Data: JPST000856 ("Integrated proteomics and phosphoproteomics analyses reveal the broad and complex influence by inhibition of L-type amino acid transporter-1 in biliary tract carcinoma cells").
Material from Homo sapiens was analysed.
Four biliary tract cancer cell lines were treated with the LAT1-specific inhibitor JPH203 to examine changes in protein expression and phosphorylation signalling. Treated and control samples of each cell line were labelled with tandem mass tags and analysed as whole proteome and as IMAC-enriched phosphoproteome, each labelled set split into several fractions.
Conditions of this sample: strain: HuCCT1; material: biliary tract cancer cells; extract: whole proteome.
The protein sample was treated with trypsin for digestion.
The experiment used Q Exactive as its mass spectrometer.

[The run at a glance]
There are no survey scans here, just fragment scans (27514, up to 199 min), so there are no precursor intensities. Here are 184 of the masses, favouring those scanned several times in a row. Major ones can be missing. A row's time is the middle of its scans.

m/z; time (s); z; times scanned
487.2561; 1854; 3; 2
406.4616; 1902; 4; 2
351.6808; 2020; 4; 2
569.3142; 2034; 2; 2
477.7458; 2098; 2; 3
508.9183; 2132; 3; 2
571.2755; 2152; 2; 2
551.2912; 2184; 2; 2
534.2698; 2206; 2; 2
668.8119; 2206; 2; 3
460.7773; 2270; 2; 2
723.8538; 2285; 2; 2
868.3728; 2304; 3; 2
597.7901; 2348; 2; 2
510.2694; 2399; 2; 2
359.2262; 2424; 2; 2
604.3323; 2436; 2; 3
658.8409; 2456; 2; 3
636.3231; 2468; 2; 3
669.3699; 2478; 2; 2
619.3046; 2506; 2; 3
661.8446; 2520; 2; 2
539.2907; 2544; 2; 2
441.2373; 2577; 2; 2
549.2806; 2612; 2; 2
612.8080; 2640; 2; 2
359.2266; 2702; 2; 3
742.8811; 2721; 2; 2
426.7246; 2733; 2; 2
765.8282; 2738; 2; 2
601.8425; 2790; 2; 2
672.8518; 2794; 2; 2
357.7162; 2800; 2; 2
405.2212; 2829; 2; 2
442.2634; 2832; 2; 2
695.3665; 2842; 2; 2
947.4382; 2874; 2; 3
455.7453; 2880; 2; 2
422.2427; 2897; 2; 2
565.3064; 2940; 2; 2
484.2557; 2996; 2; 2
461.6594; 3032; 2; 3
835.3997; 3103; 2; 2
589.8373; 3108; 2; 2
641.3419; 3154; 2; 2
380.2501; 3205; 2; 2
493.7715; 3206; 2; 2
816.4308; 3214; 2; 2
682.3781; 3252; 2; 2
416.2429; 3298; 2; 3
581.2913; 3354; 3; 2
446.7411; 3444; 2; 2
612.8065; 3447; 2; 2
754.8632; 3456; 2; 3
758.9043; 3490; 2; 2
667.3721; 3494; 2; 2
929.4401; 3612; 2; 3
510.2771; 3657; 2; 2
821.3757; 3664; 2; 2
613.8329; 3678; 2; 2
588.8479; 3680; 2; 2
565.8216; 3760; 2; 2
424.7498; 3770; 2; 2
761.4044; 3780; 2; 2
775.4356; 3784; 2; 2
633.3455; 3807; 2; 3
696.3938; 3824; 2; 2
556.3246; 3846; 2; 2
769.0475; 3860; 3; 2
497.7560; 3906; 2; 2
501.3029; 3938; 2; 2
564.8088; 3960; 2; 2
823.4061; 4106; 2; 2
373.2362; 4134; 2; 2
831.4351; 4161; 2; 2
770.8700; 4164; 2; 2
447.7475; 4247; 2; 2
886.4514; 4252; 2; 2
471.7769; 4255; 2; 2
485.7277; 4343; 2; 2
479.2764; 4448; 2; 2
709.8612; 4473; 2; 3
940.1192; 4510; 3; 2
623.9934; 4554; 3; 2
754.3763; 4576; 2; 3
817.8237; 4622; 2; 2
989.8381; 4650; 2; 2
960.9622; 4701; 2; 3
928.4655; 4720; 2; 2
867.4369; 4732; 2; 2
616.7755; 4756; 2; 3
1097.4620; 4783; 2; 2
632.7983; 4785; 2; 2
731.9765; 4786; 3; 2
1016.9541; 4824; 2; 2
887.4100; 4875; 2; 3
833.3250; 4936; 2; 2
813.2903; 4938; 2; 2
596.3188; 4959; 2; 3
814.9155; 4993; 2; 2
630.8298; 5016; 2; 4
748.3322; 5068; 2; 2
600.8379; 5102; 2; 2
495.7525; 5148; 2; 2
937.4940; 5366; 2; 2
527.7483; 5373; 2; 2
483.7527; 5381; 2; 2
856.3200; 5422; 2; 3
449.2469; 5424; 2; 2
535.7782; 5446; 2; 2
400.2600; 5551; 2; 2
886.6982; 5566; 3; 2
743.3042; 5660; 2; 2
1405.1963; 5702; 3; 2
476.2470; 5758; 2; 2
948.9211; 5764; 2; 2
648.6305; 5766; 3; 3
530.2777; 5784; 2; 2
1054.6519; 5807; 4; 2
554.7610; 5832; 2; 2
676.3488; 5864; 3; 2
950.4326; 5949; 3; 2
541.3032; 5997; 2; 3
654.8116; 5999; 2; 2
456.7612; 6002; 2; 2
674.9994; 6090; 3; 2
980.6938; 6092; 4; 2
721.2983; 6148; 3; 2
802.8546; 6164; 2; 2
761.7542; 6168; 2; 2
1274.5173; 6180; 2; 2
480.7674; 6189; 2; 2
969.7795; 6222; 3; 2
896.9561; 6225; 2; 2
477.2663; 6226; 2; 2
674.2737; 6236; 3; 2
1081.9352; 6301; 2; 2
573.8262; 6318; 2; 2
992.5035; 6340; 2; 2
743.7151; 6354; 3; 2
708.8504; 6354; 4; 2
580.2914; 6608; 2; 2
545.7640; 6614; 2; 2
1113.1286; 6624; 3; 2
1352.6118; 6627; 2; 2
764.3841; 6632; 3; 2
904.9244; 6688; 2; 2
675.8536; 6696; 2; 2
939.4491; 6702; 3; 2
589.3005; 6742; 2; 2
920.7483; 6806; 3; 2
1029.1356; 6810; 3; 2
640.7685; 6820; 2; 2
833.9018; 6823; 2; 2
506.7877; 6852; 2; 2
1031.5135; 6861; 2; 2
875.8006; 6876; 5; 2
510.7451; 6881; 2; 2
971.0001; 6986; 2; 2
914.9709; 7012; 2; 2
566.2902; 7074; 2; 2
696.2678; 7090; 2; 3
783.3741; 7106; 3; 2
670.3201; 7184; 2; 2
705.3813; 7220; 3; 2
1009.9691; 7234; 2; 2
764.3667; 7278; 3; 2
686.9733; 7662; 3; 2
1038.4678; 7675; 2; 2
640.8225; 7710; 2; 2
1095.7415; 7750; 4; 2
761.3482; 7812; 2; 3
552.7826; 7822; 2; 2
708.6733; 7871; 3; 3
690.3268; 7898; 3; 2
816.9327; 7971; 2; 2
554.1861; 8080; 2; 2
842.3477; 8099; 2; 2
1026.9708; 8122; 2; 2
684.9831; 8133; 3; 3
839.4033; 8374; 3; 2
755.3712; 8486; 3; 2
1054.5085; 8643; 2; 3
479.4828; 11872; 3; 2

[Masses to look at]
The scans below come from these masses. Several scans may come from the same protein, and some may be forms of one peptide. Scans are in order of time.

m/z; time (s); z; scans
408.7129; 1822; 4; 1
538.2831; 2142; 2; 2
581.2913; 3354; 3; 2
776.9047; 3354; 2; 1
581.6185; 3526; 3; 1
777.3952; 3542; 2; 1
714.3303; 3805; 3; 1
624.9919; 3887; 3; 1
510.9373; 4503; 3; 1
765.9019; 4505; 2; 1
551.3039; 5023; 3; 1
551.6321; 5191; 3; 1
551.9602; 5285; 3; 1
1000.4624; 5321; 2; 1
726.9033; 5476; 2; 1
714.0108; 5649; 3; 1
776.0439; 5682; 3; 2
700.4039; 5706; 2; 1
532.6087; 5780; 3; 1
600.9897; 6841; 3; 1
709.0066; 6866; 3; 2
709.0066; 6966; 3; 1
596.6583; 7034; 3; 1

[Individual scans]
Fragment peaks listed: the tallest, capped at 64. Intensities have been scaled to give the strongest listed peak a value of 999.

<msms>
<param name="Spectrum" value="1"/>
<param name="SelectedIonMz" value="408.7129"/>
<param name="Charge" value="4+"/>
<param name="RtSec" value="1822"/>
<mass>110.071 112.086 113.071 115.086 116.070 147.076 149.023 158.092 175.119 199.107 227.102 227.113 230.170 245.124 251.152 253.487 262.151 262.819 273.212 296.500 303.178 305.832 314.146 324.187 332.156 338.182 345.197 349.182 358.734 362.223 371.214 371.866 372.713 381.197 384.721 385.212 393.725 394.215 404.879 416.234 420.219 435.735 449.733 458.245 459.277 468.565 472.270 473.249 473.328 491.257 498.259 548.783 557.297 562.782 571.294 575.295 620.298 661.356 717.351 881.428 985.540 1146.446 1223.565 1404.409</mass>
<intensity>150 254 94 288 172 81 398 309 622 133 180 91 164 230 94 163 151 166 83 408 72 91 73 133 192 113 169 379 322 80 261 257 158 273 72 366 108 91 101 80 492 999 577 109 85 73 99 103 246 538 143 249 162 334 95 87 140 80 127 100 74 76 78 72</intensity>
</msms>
Annotation: y1 175.12 | b5-NH3^2 449.73 | y5 491.26 | y4 420.22 | y3 349.18 | b4-NH3^2 385.21 | b7-NH3^2 562.78 | y1-NH3 158.09 | b7^3 381.20 | Imm-R-NH3 112.09 | y2-NH3 245.12 | y3-NH3 332.16 | internal-EP 227.10 | b1 345.20 | b4^3 262.82 | tag ion 230.17 | y2 262.15 | b6-NH3^2 498.26 | y6 620.30 | internal-EP-CO 199.11 | y7 717.35 | b6^3 338.18 | b5^2 458.25 | b4^2 393.73 | y5-H2O 473.25 | b8^3 404.88 | b7^2 571.29 | b2^2 251.15 | b5^3 305.83 | b4-H2O^2 384.72
Proposed peptide: [TMT6plex]-DREREPEAASSR
ID confidence: 0.99
Source protein: Ubiquitin carboxyl-terminal hydrolase 39 (USP39, Q53GS9)

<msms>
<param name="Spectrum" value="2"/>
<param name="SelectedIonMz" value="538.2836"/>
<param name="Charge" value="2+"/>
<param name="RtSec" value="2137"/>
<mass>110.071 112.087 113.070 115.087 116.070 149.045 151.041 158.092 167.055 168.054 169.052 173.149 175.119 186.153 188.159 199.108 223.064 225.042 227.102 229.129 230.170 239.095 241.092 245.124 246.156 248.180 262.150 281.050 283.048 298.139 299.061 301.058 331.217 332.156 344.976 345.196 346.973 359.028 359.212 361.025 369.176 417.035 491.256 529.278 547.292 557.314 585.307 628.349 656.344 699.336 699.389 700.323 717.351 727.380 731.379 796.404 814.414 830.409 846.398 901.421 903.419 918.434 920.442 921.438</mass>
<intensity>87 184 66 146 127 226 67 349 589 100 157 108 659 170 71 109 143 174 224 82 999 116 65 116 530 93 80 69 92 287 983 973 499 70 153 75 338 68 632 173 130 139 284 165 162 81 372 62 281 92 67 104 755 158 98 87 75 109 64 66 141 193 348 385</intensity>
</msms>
Against scan 1, this peptide measures about 556.27 Da lighter. Shared peaks include scan 1's y1, y2, y5 and y7.
Annotation: tag ion 230.17 | y7 717.35 | y1 175.12 | b1 359.21 | a1 331.22 | b3 585.31 | y1-NH3 158.09 | internal-PEA 298.14 | y5 491.26 | b4 656.34 | Imm-R-NH3 112.09 | p-H2O^2 529.28 | b5 727.38 | internal-PEAA 369.18 | y2-NH3 245.12 | y7-NH3 700.32 | y7-H2O 699.34 | b6-H2O 796.40 | a3 557.31 | y2 262.15 | b6 814.41 | y3-NH3 332.16 | a5 699.39 | a4 628.35
Proposed peptide: [TMT6plex]-EPEAASSR
ID confidence: 0.99
Source protein: Ubiquitin carboxyl-terminal hydrolase 39 (USP39, Q53GS9)

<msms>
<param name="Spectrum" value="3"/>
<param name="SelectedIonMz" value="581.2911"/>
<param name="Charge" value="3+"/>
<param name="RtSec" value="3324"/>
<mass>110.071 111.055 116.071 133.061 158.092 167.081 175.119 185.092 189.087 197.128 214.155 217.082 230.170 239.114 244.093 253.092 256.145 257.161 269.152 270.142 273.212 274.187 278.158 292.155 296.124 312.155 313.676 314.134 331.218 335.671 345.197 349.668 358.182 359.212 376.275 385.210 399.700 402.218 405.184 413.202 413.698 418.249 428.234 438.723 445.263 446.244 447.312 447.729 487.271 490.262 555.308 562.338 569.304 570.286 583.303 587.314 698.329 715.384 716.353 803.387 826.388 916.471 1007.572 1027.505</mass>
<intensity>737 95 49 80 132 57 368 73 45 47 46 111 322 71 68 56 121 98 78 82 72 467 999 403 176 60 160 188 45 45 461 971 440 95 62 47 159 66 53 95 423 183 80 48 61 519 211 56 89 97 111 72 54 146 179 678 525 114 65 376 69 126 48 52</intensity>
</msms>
Annotation: b4^2 349.67 | Imm-H 110.07 | y5 587.31 | b4 698.33 | b2 446.24 | y2 274.19 | b1 345.20 | b5^2 413.70 | b3^2 292.16 | y7 803.39 | y1 175.12 | tag ion 230.17 | internal-SEP 314.13 | a2 418.25 | b3 583.30 | internal-SEP-H2O 296.12 | y5-NH3 570.29 | y1-NH3 158.09 | y8 916.47 | internal-SE 217.08 | a3 555.31 | y2-NH3 257.16 | y4 490.26 | internal-PSEV 413.20 | b2-H2O 428.23 | internal-PS 185.09 | internal-TH 239.11 | b5 826.39 | internal-DQ 244.09 | y6 716.35 | internal-PS-H2O 167.08 | internal-HD 253.09 | y5-H2O 569.30 | b5-NH3^2 405.18 | y9-NH3 1027.51 | internal-SE-CO 189.09
Proposed peptide: [TMT6plex]-DTHDQLSEPSEVR
ID confidence: 0.99
Source protein: Plectin (PLEC, Q15149)

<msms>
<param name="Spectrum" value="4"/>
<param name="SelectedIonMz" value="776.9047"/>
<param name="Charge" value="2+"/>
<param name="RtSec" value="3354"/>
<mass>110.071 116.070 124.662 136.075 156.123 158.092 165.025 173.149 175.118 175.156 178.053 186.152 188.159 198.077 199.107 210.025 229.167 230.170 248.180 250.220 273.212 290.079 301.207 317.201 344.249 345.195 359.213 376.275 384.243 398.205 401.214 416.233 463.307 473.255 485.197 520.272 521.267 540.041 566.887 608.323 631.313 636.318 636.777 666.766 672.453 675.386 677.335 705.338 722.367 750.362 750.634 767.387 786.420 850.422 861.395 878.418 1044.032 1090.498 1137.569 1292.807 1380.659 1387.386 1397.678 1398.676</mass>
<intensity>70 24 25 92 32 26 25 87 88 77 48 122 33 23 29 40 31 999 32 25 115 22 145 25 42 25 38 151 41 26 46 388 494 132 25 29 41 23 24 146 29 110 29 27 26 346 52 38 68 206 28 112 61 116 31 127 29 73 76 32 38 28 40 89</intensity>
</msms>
Annotation: tag ion 230.17 | y2 463.31 | b2 416.23 | y4 675.39 | b5 750.36 | y1 376.28 | a4 608.32 | b1 301.21 | b3 473.26 | b6 878.42 | a6 850.42 | a1 273.21 | b4 636.32 | Imm-Y 136.08 | y8 1137.57 | b8 1090.50 | a5 722.37 | y5-NH3 786.42 | b6-NH3 861.40
Proposed peptide: [TMT6plex]-ADGYNQPDSK[TMT6plex]
ID confidence: 0.99
Source protein: Heterogeneous nuclear ribonucleoprotein Q (SYNCRIP, O60506) (or a close relative)

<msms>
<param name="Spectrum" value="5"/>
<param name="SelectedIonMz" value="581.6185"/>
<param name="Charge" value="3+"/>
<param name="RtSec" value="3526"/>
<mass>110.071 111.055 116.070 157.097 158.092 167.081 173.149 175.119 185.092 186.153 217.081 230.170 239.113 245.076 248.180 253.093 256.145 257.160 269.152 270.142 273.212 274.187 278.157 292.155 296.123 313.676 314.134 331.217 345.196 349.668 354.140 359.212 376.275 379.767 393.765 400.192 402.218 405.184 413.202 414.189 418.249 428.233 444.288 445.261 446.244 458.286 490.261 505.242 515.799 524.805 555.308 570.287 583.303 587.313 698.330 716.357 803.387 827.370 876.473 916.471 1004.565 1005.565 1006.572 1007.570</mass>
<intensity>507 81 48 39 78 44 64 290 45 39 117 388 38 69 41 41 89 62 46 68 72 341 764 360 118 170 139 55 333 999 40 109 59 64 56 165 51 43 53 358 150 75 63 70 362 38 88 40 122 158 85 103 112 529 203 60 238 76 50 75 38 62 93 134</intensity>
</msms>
Against scan 3, the neutral mass is about 0.98 Da heavier. Shared peaks include that scan's b4^2, y1, y2, y4, y5, y6, y7 and y8. Moved by the same mass, divided by the ion's charge: that scan's b5 to 827.37, b5^2 to 414.19.
Annotation: b4^2 349.67 | y5 587.31 | Imm-H 110.07 | tag ion 230.17 | b2 446.24 | b3^2 292.16 | b5^2 414.19 | y2 274.19 | b1 345.20 | y1 175.12 | y7 803.39 | b4 698.33 | a2 418.25 | internal-SEP 314.13 | internal-SEP-H2O 296.12 | internal-SE 217.08 | b3 583.30 | y5-NH3 570.29 | y4 490.26 | a3 555.31 | y1-NH3 158.09 | b5 827.37 | y8 916.47 | b2-H2O 428.23 | internal-DQ[Deamidated] 245.08 | y2-NH3 257.16 | y6 716.36 | internal-PSEV 413.20 | internal-PS 185.09 | internal-PS-H2O 167.08 | b5-H2O^2 405.18 | internal-HD 253.09 | b7-H2O^2 505.24 | internal-THD 354.14 | internal-PS-CO 157.10 | internal-TH 239.11
Proposed peptide: [TMT6plex]-DTHDQ[Deamidated]LSEPSEVR
ID confidence: 0.99
Source protein: Plectin (PLEC, Q15149)

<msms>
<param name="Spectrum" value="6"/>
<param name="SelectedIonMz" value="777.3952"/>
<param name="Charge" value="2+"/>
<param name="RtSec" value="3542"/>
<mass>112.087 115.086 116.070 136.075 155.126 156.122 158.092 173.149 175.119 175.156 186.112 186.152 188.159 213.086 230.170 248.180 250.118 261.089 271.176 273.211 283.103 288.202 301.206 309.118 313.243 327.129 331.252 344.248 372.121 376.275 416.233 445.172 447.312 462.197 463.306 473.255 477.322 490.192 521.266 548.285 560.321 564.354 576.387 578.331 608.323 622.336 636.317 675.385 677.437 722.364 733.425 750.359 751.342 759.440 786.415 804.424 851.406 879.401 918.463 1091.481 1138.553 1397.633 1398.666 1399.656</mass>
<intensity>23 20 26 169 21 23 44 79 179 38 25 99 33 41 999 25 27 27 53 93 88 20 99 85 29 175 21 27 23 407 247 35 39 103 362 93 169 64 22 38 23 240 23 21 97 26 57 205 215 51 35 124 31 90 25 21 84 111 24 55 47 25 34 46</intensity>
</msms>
Against scan 4, this peptide measures about 0.98 Da heavier. Shared peaks include scan 4's b1, b2, b3, b4, b5, y1, y2 and y4. Shifted by that mass: scan 4's b6 to 879.40, b8 to 1091.48, y8 to 1138.55.
Annotation: tag ion 230.17 | y1 376.28 | y2 463.31 | b2 416.23 | y4 675.39 | Imm-Y 136.08 | b5 750.36 | b6 879.40 | b1 301.21 | a4 608.32 | a1 273.21 | b3 473.26 | a6 851.41 | b4 636.32 | b8 1091.48 | a5 722.36 | y8 1138.55 | y5-H2O 786.42 | y6 918.46 | y3-H2O 560.32 | y5 804.42 | y3 578.33
Proposed peptide: [TMT6plex]-ADGYNQ[Deamidated]PDSK[TMT6plex]
ID confidence: 0.98
Source protein: Heterogeneous nuclear ribonucleoprotein Q (SYNCRIP, O60506) (or a close relative)

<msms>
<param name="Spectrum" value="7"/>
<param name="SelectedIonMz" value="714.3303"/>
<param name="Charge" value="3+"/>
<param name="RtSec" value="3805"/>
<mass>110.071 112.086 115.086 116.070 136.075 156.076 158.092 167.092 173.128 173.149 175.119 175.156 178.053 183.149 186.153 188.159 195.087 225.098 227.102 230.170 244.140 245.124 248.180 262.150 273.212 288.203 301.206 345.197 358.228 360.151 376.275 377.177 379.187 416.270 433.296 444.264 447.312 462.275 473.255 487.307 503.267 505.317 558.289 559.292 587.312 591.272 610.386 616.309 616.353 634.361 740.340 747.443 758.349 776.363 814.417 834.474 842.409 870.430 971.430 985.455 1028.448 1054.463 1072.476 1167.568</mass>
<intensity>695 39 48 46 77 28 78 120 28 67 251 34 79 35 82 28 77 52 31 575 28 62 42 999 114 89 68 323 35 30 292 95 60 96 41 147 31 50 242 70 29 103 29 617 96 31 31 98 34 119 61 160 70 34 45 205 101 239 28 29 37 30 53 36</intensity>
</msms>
Annotation: Imm-H 110.07 | tag ion 230.17 | y1 376.28 | b3 473.26 | y5 834.47 | y4 747.44 | y3 634.36 | a1 273.21 | y2 505.32 | y2-H2O 487.31 | b6-H3PO4 758.35 | b1 301.21 | b9-H3PO4 1072.48 | b2 358.23 | y3-H2O 616.35
Proposed peptide: [TMT6plex]-AGDTS[Phospho]DQEGHSLEEK[TMT6plex]
ID confidence: 0.60
Alternative assignments: [TMT6plex]-AGDT[Phospho]SDQEGHSLEEK[TMT6plex] (prob. 0.35)
Too few site-determining ions to place the modification firmly.
Source protein: ETS-related transcription factor Elf-4 (ELF4, Q99607)

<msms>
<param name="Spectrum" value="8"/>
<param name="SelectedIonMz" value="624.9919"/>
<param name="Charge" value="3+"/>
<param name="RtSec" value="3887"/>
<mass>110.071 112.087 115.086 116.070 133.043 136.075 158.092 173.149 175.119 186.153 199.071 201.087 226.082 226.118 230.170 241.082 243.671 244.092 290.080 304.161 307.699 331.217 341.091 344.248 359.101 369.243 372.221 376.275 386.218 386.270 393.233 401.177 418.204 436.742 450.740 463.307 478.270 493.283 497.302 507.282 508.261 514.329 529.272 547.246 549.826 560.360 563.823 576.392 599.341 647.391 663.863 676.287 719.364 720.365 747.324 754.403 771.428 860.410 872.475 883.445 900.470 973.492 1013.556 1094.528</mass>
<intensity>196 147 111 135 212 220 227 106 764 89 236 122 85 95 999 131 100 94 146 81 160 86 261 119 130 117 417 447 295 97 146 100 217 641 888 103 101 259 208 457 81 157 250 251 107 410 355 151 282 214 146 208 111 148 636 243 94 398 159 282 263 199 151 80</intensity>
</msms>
Annotation: tag ion 230.17 | b5^2 450.74 | y1 175.12 | y6 747.32 | b6^2 507.28 | y7 860.41 | b7^2 563.82 | b4^2 386.22 | b8^2 599.34 | b5-NH3 883.45 | b5 900.47 | y4 547.25 | b4-NH3 754.40 | y1-NH3 158.09 | y3 418.20 | b2-NH3 497.30 | y5 676.29 | y8 973.49 | a5 872.48 | b2 514.33 | b6 1013.56 | Imm-R-NH3 112.09 | b9^2 663.86 | internal-AE 201.09 | y3-NH3 401.18 | b1 386.27 | b4 771.43 | internal-EN 244.09 | internal-EN-H2O 226.08 | y2 304.16
Proposed peptide: [TMT6plex]-RQQEELLAEENQ[Deamidated]R
ID confidence: 0.99
Source protein: Plectin (PLEC, Q15149)

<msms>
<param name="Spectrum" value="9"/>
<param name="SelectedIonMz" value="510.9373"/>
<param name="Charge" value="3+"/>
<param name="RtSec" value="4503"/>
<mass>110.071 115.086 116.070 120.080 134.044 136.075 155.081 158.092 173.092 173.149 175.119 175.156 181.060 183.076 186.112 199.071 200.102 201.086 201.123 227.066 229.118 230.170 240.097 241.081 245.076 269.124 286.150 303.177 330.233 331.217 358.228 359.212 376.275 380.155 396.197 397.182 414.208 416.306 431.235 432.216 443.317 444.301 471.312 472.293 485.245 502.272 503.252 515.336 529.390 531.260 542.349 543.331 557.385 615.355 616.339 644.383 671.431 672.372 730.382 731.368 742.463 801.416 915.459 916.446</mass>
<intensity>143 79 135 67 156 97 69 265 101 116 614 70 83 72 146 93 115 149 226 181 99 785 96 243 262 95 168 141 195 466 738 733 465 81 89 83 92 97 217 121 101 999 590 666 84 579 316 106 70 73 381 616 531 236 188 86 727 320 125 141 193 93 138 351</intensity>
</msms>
Annotation: a2 444.30 | tag ion 230.17 | b1 359.21 | b2 472.29 | b3 543.33 | y1 175.12 | y4 502.27 | a1 331.22 | b6 916.45 | b4 672.37 | y1-NH3 158.09 | internal-ED 245.08 | y5 615.36 | internal-DL-CO 201.12 | y3 431.24 | internal-ED-H2O 227.07 | y2-NH3 286.15 | internal-AE 201.09 | y2 303.18 | y6 730.38 | internal-AQ 200.10 | a3 515.34 | internal-AE-CO 173.09 | internal-DL 229.12 | b5 801.42 | y3-NH3 414.21 | a4 644.38 | y4-NH3 485.25 | internal-AE-H2O 183.08
Proposed peptide: [TMT6plex]-Q[Deamidated]LAEEDLAQQR
ID confidence: 0.90
Source protein: Plectin (PLEC, Q15149)

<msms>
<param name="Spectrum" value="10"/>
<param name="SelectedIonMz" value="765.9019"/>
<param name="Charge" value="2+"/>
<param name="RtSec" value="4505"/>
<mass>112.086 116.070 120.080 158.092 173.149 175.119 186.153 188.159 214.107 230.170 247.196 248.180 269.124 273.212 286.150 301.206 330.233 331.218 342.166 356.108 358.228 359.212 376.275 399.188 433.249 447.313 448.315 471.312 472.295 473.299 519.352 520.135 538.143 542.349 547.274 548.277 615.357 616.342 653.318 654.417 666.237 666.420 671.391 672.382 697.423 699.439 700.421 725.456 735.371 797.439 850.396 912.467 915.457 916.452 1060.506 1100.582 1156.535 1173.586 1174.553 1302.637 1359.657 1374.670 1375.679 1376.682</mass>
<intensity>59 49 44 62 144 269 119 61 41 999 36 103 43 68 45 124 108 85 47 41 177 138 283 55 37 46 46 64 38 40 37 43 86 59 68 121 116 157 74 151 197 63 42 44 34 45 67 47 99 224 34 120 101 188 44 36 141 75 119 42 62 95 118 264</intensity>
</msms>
Annotation: tag ion 230.17 | y1 175.12 | b1 358.23 | y5 616.34 | a1 330.23 | b6 915.46 | b2 471.31 | y1-NH3 158.09 | b3 542.35 | Imm-R-NH3 112.09 | y2-NH3 286.15 | b4 671.39
Proposed peptide: [TMT6plex]-QLAEEDLAQ[Deamidated]QR
ID confidence: 0.70
Alternative assignments: [TMT6plex]-QLAEEDLAQQ[Deamidated]R (prob. 0.20)
Too few site-determining ions to place the modification firmly.
Source protein: Plectin (PLEC, Q15149)

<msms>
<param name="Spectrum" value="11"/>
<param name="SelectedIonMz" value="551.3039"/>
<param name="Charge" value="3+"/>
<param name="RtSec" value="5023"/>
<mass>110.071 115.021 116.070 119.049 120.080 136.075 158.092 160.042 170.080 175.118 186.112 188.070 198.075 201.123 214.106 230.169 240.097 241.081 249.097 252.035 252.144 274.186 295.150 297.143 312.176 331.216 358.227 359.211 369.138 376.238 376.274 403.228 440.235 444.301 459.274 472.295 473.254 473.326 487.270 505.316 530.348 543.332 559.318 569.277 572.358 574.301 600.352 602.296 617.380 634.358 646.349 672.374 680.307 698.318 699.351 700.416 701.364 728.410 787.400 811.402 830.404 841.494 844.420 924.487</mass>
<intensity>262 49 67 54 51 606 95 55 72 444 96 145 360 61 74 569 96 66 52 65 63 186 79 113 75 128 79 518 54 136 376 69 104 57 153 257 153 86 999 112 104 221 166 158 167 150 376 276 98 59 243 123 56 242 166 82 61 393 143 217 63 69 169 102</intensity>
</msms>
Annotation: b2 487.27 | tag ion 230.17 | b1 359.21 | y1 175.12 | b4 728.41 | b3 600.35 | Imm-H 110.07 | y5 698.32 | y6 811.40 | a3 572.36 | y4 569.28 | a2 459.27 | a1 331.22 | y3 440.24 | y7 924.49 | y1-NH3 158.09 | a4 700.42 | y2-NH3 295.15 | y2 312.18 | b5 841.49 | y5-H2O 680.31
Proposed peptide: [TMT6plex]-EQLQLLEEQHR
ID confidence: 0.99
Source protein: Plectin (PLEC, Q15149)

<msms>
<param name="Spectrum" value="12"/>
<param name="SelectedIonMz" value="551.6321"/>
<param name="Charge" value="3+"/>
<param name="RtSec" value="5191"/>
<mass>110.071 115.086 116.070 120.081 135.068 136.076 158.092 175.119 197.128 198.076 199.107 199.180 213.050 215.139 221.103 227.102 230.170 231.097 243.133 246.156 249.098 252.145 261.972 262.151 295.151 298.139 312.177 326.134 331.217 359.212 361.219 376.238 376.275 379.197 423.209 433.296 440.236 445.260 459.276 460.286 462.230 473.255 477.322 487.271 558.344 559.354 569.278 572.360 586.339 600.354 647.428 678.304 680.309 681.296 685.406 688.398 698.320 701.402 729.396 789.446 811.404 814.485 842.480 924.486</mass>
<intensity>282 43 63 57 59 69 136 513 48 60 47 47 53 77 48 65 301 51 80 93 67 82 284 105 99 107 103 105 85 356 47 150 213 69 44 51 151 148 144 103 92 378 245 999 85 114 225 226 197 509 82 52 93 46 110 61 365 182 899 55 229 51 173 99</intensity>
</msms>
Against scan 11, the neutral mass is about 0.98 Da heavier. Shared peaks include that scan's b3, y1, y2, y3, y4, y5, y6 and y7. Moved by the same mass: scan 11's b4 to 729.40, b5 to 842.48.
Annotation: b2 487.27 | b4 729.40 | y1 175.12 | b3 600.35 | y5 698.32 | b1 359.21 | tag ion 230.17 | Imm-H 110.07 | y6 811.40 | a3 572.36 | y4 569.28 | a4 701.40 | b5 842.48 | y3 440.24 | a2 459.28 | y1-NH3 158.09 | y2 312.18 | y7 924.49 | y2-NH3 295.15 | y5-H2O 680.31 | a1 331.22 | internal-LQ[Deamidated] 243.13 | internal-LQ[Deamidated]-CO 215.14 | a5 814.49 | y5-NH3 681.30 | y3-NH3 423.21
Proposed peptide: [TMT6plex]-EQLQ[Deamidated]LLEEQHR
ID confidence: 0.99
Source protein: Plectin (PLEC, Q15149)

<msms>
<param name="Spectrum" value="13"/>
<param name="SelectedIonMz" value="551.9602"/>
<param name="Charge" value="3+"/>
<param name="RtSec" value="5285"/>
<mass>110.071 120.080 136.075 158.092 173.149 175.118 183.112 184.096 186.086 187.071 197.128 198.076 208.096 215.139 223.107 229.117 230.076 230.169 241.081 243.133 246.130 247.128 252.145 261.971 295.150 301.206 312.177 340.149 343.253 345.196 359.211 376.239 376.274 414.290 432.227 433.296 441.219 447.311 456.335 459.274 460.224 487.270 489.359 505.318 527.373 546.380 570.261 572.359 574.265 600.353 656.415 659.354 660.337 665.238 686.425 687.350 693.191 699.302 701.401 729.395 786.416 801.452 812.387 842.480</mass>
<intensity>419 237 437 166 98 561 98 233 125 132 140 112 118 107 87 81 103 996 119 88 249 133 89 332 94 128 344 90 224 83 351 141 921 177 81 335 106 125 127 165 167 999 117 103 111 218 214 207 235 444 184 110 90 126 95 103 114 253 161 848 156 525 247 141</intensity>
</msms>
Relative to scan 12, the neutral mass is about 0.98 Da heavier. The peaks in common include that scan's b1, b2, b3, b4, b5, y1 and y2. Moved by the same mass: scan 12's y3 to 441.22, y4 to 570.26, y5 to 699.30, y6 to 812.39.
Annotation: b2 487.27 | tag ion 230.17 | b4 729.40 | y1 175.12 | b3 600.35 | Imm-H 110.07 | b1 359.21 | y2 312.18 | y5 699.30 | y6 812.39 | y4 570.26 | a3 572.36 | y1-NH3 158.09 | a2 459.27 | a4 701.40 | b5 842.48 | y3 441.22 | y2-NH3 295.15
Proposed peptide: [TMT6plex]-EQLQ[Deamidated]LLEEQ[Deamidated]HR
ID confidence: 0.99
Source protein: Plectin (PLEC, Q15149)

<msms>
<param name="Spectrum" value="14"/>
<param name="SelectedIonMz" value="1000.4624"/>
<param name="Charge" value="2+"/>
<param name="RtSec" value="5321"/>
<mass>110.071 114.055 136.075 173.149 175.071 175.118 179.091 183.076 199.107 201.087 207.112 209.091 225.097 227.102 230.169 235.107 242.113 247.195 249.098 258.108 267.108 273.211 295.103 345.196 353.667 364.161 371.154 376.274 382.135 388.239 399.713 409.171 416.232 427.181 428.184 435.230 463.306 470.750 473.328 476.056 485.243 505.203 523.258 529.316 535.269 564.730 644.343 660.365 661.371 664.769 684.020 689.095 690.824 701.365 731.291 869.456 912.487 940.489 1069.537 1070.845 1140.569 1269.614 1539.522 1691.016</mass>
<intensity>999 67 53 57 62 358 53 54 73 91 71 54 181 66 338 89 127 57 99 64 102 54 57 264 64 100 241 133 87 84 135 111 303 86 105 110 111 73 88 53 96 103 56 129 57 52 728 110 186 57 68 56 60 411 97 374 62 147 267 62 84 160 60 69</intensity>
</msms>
Annotation: Imm-H 110.07 | b4 644.34 | b5 701.37 | b7 869.46 | tag ion 230.17 | b2 416.23 | b9 1069.54 | b1 345.20 | internal-HS 225.10 | b11 1269.61 | b8 940.49 | b3 529.32 | y4 505.20 | internal-EH 267.11 | internal-PEH 364.16 | internal-EH-H2O 249.10 | y6 731.29 | internal-AE 201.09 | internal-SF 235.11 | internal-EAEP 427.18 | b10 1140.57 | a2 388.24 | internal-EP-CO 199.11 | internal-SF-CO 207.11 | internal-EP 227.10 | internal-EP-H2O 209.09 | internal-AE-H2O 183.08
Proposed peptide: [TMT6plex]-DALDGPAAEAEPEHSFD
ID confidence: 0.99
Source protein: Plectin (PLEC, Q15149)

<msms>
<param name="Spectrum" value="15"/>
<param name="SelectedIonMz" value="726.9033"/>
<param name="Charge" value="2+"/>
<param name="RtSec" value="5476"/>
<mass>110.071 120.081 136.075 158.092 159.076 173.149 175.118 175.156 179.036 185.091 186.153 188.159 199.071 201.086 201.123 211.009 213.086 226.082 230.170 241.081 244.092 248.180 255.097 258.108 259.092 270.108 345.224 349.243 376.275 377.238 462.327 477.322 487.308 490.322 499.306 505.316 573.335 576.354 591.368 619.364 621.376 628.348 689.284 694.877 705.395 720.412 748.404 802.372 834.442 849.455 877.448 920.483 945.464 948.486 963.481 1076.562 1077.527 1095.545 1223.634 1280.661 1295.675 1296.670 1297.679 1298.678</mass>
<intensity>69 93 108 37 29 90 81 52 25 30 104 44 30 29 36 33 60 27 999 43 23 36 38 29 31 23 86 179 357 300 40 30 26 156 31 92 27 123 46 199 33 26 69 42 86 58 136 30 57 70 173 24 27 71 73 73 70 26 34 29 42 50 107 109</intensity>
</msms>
Annotation: tag ion 230.17 | y1 376.28 | b1 377.24 | b3 619.36 | a1 349.24 | b5 877.45 | b2 490.32 | b4 748.40 | y3 576.35 | Imm-F 120.08 | y2 505.32 | y4 705.40 | y6 963.48 | y7 1076.56 | b6 948.49 | b7 1077.53 | a5 849.46 | a4 720.41 | y5 834.44 | a3 591.37 | internal-Q[Deamidated]E-H2O 241.08 | a2 462.33 | internal-Q[Deamidated]E 259.09 | internal-EA 201.09 | y6-H2O 945.46 | y2-H2O 487.31
Proposed peptide: [TMT6plex]-FLQ[Deamidated]EEAEK[TMT6plex]
ID confidence: 0.99
Source protein: Plectin (PLEC, Q15149)

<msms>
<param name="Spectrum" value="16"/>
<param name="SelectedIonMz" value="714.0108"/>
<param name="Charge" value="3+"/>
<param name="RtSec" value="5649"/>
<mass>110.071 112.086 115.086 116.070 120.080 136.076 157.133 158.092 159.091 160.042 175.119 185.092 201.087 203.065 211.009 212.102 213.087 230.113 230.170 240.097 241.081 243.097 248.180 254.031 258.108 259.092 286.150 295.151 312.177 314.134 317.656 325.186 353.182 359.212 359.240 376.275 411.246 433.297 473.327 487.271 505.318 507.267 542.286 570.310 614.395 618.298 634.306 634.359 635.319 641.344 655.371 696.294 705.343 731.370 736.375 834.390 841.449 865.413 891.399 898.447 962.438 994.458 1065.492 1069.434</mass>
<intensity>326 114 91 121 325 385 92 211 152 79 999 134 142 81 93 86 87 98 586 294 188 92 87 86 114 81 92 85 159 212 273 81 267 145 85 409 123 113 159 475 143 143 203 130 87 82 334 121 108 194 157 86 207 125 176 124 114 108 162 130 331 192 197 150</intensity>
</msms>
Annotation: y1 175.12 | tag ion 230.17 | b2 487.27 | b3 634.31 | b6 962.44 | Imm-F 120.08 | y1-NH3 158.09 | b4 705.34 | y9 1065.49 | b4-CH4SO 641.34 | y8 994.46 | y6 736.38 | b1 359.21 | y4 507.27 | b3-CH4SO 570.31 | b6-CH4SO 898.45 | b5 834.39 | Imm-R-NH3 112.09 | y7 865.41 | y2-NH3 286.15 | y5-NH3 618.30
Proposed peptide: [TMT6plex]-EQM[Oxidation]AQ[Deamidated]QLAEETQGFQR
ID confidence: 0.95
Source protein: Plectin (PLEC, Q15149)

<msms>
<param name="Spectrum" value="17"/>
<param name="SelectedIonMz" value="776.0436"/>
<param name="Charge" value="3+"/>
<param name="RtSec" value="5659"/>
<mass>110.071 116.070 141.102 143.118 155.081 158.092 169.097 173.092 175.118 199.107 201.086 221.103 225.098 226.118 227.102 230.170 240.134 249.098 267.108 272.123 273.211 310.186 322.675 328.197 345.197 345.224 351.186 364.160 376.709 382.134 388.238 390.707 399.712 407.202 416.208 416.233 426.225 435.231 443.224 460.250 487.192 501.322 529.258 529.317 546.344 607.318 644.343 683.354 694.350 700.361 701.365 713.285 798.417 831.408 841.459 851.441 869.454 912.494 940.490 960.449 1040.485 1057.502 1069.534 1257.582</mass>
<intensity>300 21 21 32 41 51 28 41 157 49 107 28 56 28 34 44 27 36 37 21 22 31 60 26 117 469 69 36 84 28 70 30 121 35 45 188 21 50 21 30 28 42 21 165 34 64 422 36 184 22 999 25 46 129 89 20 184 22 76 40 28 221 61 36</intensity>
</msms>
Relative to scan 14, this peptide measures about 326.20 Da heavier. Shared peaks include that scan's b1, b2, b3, b4, b5, b7, b8 and b9. Moved by the same mass: scan 14's y4 to 831.41 (y7 here), y6 to 1057.50 (y9 here).
Annotation: b5 701.37 | y3 345.22 | b4 644.34 | Imm-H 110.07 | y9 1057.50 | b2 416.23 | y6 694.35 | b7 869.45 | b3 529.32 | y1 175.12 | y7 831.41 | b1 345.20 | internal-AE 201.09 | a7 841.46 | b8 940.49 | a2 388.24 | y5 607.32 | b9 1069.53 | internal-HS 225.10 | y1-NH3 158.09 | internal-EP-CO 199.11 | b6 798.42 | y7^2 416.21 | tag ion 230.17 | a3 501.32 | internal-GP 155.08 | internal-AE-CO 173.09 | y8 960.45 | internal-EH 267.11 | b5-H2O 683.35 | internal-EH-H2O 249.10 | internal-PEH 364.16 | y11 1257.58 | y7-H2O^2 407.20 | internal-EP 227.10 | y4 460.25 | internal-HSFD 487.19 | y9-NH3 1040.49 | internal-PA 169.10 | internal-GPA 226.12 | internal-PAA 240.13 | y3-NH3 328.20 | internal-PEHSFD 713.29 | a8 912.49 | internal-AAE 272.12 | y9^2 529.26 | y4-NH3 443.22 | internal-PA-CO 141.10 | b7-H2O 851.44
Proposed peptide: [TMT6plex]-DALDGPAAEAEPEHSFDGLR
ID confidence: 0.99
Source protein: Plectin (PLEC, Q15149)

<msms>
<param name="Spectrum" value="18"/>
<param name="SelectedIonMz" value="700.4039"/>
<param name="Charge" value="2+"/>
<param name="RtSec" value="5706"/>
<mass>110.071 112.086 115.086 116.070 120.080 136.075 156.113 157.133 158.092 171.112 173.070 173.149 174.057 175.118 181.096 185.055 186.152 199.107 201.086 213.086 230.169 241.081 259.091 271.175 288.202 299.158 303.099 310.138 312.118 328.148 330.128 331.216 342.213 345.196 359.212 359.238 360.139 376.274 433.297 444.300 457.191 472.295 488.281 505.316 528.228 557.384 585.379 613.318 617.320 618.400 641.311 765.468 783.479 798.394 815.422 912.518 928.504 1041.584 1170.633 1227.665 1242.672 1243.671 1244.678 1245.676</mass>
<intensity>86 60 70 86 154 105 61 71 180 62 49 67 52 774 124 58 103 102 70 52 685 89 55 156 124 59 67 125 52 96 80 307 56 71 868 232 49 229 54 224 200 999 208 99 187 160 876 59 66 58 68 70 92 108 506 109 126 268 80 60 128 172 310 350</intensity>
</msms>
Annotation: b2 472.30 | b3 585.38 | b1 359.21 | y1 175.12 | tag ion 230.17 | y7 815.42 | a1 331.22 | y3 359.24 | a2 444.30 | y4 488.28 | internal-PTEE 457.19 | internal-PTEEA 528.23 | y1-NH3 158.09 | a3 557.38 | y2-NH3 271.18 | y8 928.50 | internal-PTE-H2O 310.14 | y2 288.20 | internal-PT-H2O 181.10 | b6 912.52 | y7-NH3 798.39 | internal-PT 199.11 | internal-PTE 328.15 | b5 783.48 | internal-EE-H2O 241.08 | internal-EEA 330.13 | internal-EA 201.09 | b5-H2O 765.47 | internal-PTEEAL 641.31 | y5 617.32 | internal-PT-CO 171.11 | Imm-R-NH3 112.09 | y3-NH3 342.21 | internal-EE 259.09 | internal-EEA-H2O 312.12 | internal-TEE 360.14
Proposed peptide: [TMT6plex]-ELIPTEEALR
ID confidence: 0.99
Source protein: Plectin (PLEC, Q15149)

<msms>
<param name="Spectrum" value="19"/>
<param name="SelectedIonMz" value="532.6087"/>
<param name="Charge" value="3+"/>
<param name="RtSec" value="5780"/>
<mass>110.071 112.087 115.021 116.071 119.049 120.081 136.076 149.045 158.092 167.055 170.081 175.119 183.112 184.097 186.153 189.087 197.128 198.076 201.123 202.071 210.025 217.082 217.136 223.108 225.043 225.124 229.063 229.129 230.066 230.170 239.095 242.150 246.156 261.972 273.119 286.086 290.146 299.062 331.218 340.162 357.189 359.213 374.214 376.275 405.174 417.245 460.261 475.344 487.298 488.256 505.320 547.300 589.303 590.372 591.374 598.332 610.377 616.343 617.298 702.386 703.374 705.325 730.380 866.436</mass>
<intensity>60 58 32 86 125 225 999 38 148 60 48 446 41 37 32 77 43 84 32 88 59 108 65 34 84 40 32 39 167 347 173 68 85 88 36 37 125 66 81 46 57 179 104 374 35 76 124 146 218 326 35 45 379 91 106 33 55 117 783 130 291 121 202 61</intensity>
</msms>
Annotation: Imm-Y 136.08 | b3 617.30 | y1 175.12 | a3 589.30 | tag ion 230.17 | b2 488.26 | y6 703.37 | y4 487.30 | b4 730.38 | b1 359.21 | y1-NH3 158.09 | a4 702.39 | a2 460.26 | y5 616.34 | internal-SE 217.08 | y3 374.21 | y2 246.16 | a1 331.22 | internal-SE-CO 189.09 | internal-LQ 242.15 | y7 866.44 | Imm-R-NH3 112.09 | y3-NH3 357.19 | y2-NH3 229.13 | y5-H2O 598.33
Proposed peptide: [TMT6plex]-Q[Deamidated]EELYSELQAR
ID confidence: 0.99
Source protein: Plectin (PLEC, Q15149)

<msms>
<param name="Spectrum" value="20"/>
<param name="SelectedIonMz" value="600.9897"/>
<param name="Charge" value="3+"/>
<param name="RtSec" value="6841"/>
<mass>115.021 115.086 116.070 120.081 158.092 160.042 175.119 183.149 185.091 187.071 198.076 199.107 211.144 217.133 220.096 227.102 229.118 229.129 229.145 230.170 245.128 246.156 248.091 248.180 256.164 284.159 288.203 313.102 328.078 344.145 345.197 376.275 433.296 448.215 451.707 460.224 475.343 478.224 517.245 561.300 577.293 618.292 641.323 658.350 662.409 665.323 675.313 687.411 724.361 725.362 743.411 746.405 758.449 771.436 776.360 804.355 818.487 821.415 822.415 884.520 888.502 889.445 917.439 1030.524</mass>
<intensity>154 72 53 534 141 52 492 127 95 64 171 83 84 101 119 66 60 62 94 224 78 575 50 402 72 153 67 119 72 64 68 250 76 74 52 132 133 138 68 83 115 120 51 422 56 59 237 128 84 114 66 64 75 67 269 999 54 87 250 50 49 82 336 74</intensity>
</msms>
Annotation: b6 804.36 | y2 246.16 | y1 175.12 | y6 658.35 | b7 917.44 | a6 776.36 | b5 675.31 | tag ion 230.17 | y1-NH3 158.09 | b2 460.22 | internal-LP-CO 183.15 | b4 618.29 | internal-LP 211.14 | y5 561.30 | a7 889.45 | y4 448.22 | b8 1030.52 | b3 517.25 | b1 345.20 | y7 771.44 | internal-GQ[Deamidated] 187.07 | y2-NH3 229.13 | y6-NH3 641.32 | y8 884.52
Proposed peptide: [TMT6plex]-DDGTGQ[Deamidated]LLLPLSDAR
ID confidence: 0.99
Source protein: Plectin (PLEC, Q15149)

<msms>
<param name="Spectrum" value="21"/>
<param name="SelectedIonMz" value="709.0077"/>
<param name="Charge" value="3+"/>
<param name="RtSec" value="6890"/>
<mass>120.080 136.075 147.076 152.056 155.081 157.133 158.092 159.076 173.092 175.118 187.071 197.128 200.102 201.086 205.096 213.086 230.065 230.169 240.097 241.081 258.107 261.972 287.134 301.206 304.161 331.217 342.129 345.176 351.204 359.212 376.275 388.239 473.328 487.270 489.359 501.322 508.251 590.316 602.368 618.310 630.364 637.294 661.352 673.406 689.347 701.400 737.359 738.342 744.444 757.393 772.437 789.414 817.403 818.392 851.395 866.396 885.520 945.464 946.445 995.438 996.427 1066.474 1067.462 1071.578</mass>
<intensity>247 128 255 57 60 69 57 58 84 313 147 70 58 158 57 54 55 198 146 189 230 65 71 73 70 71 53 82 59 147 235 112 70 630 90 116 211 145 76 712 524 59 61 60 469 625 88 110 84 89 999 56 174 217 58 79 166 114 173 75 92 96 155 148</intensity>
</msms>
Relative to scan 16, the neutral mass is about 15.01 Da lighter. Shared peaks include that scan's b1, b2 and y1.
Annotation: b3 618.31 | b2 487.27 | b4 689.35 | y1 175.12 | Imm-F 120.08 | y4 508.25 | tag ion 230.17 | b5 817.40 | y9 1067.46 | b1 359.21 | a3 590.32 | b6 945.46 | y6 738.34 | y8 996.43 | a1 331.22 | y2-NH3 287.13 | y2 304.16 | a4 661.35 | y5 637.29 | y1-NH3 158.09 | a5 789.41
Proposed peptide: [TMT6plex]-EQMAQQLAEETQ[Deamidated]GFQ[Deamidated]R
ID confidence: 0.50
Alternative assignments: [TMT6plex]-EQMAQQ[Deamidated]LAEETQGFQ[Deamidated]R (prob. 0.25); [TMT6plex]-EQMAQ[Deamidated]QLAEETQGFQ[Deamidated]R (prob. 0.20)
Too few site-determining ions to place the modification firmly.
Source protein: Plectin (PLEC, Q15149)

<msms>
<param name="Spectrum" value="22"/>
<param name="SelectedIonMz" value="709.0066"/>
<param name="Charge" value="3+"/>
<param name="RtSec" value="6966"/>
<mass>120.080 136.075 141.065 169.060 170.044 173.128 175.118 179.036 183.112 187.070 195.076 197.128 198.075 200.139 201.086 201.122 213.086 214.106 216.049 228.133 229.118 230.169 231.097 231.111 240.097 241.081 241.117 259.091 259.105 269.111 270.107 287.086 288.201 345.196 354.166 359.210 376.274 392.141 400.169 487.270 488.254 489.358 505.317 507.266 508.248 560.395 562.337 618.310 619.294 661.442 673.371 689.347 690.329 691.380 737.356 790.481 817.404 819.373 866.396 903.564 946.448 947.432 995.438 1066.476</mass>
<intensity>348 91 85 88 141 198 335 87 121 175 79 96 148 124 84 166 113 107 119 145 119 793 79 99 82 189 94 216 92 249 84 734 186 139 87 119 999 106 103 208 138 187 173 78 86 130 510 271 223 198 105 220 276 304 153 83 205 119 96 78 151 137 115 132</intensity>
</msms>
Annotation: tag ion 230.17 | Imm-F 120.08 | y1 175.12 | b3 618.31 | b4 689.35 | b2 487.27 | b5 817.40 | y6 737.36 | b6 946.45 | y9 1066.48 | b1 359.21 | y8 995.44 | y7 866.40 | y4 508.25
Proposed peptide: [TMT6plex]-EQMAQQ[Deamidated]LAEETQGFQ[Deamidated]R
ID confidence: 0.50
Alternative assignments: [TMT6plex]-EQMAQQ[Deamidated]LAEETQ[Deamidated]GFQR (prob. 0.45)
Too few site-determining ions to place the modification firmly.
Source protein: Plectin (PLEC, Q15149)

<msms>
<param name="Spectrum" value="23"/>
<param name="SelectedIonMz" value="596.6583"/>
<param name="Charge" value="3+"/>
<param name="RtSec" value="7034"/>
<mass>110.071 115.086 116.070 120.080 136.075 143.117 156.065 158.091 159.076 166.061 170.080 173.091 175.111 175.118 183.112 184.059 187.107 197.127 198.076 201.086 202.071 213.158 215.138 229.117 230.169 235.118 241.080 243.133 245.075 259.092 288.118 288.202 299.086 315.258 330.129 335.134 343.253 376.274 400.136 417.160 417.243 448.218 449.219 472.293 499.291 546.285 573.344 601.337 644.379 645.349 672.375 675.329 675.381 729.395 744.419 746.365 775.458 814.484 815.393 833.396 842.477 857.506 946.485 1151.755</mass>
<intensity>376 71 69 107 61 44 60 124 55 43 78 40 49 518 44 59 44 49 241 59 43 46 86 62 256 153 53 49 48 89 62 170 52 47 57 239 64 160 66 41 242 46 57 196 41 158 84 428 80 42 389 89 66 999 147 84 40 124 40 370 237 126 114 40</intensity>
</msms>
Annotation: b5 729.40 | y1 175.12 | b3 601.34 | b4 672.38 | y7 833.40 | tag ion 230.17 | y3 417.24 | b6 842.48 | b2 472.29 | y4 546.29 | a6 814.48 | y1-NH3 158.09 | y8 946.49 | internal-Q[Deamidated]E 259.09 | y5 675.33 | internal-EL-CO 215.14 | a3 573.34 | y6 746.37 | a4 644.38 | b1 343.25 | internal-SAE 288.12 | internal-EA 201.09 | internal-Q[Deamidated]EA 330.13 | internal-SA 159.08 | internal-Q[Deamidated]E-H2O 241.08 | internal-EL 243.13 | a1 315.26 | internal-SAEE 417.16 | internal-EA-CO 173.09 | y7-H2O 815.39
Proposed peptide: [TMT6plex]-LQ[Deamidated]EAGILSAEELQ[Deamidated]R
ID confidence: 0.99
Source protein: Plectin (PLEC, Q15149)

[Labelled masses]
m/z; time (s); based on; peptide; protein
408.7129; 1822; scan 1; [TMT6plex]-DREREPEAASSR; USP39
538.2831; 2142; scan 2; [TMT6plex]-EPEAASSR; USP39
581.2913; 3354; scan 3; [TMT6plex]-DTHDQLSEPSEVR; PLEC
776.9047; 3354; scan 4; [TMT6plex]-ADGYNQPDSK[TMT6plex]; SYNCRIP (or a close relative)
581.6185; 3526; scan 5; [TMT6plex]-DTHDQ[Deamidated]LSEPSEVR; PLEC
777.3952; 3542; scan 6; [TMT6plex]-ADGYNQ[Deamidated]PDSK[TMT6plex]; SYNCRIP (or a close relative)
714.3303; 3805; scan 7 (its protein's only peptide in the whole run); [TMT6plex]-AGDTS[Phospho]DQEGHSLEEK[TMT6plex] (site uncertain); ELF4 (rests on one peptide)
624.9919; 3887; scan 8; [TMT6plex]-RQQEELLAEENQ[Deamidated]R; PLEC
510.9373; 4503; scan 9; [TMT6plex]-Q[Deamidated]LAEEDLAQQR; PLEC
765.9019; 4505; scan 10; [TMT6plex]-QLAEEDLAQ[Deamidated]QR (site uncertain); PLEC
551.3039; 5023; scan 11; [TMT6plex]-EQLQLLEEQHR; PLEC
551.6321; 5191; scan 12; [TMT6plex]-EQLQ[Deamidated]LLEEQHR; PLEC
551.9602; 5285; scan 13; [TMT6plex]-EQLQ[Deamidated]LLEEQ[Deamidated]HR; PLEC
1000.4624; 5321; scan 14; [TMT6plex]-DALDGPAAEAEPEHSFD; PLEC
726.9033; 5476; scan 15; [TMT6plex]-FLQ[Deamidated]EEAEK[TMT6plex]; PLEC
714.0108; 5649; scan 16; [TMT6plex]-EQM[Oxidation]AQ[Deamidated]QLAEETQGFQR; PLEC
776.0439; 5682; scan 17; [TMT6plex]-DALDGPAAEAEPEHSFDGLR; PLEC
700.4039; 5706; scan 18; [TMT6plex]-ELIPTEEALR; PLEC
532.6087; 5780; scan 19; [TMT6plex]-Q[Deamidated]EELYSELQAR; PLEC
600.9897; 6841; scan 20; [TMT6plex]-DDGTGQ[Deamidated]LLLPLSDAR; PLEC
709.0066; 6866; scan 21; [TMT6plex]-EQMAQQLAEETQ[Deamidated]GFQ[Deamidated]R (site uncertain); PLEC
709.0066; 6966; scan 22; [TMT6plex]-EQMAQQ[Deamidated]LAEETQGFQ[Deamidated]R (site uncertain); PLEC
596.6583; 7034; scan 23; [TMT6plex]-LQ[Deamidated]EAGILSAEELQ[Deamidated]R; PLEC

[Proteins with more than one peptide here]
- Scans 1 and 2: 2 peptides of Ubiquitin carboxyl-terminal hydrolase 39 (USP39, Q53GS9). These scans cover residues 33-44 of its 565 residues.
- Scans 3, 5, 8, 9, 10, 11, 12, 13, 14, 15, 16, 17, 18, 19, 20, 21, 22 and 23: 12 peptides of Plectin (PLEC, Q15149). These scans cover residues 2402-2409, 2432-2442, 2488-2503, 2718-2730, 2733-2743, 2768-2787, 2795-2808, 3358-3368, 3926-3935, 3969-3981 and 4004-4018 of its 4684 residues.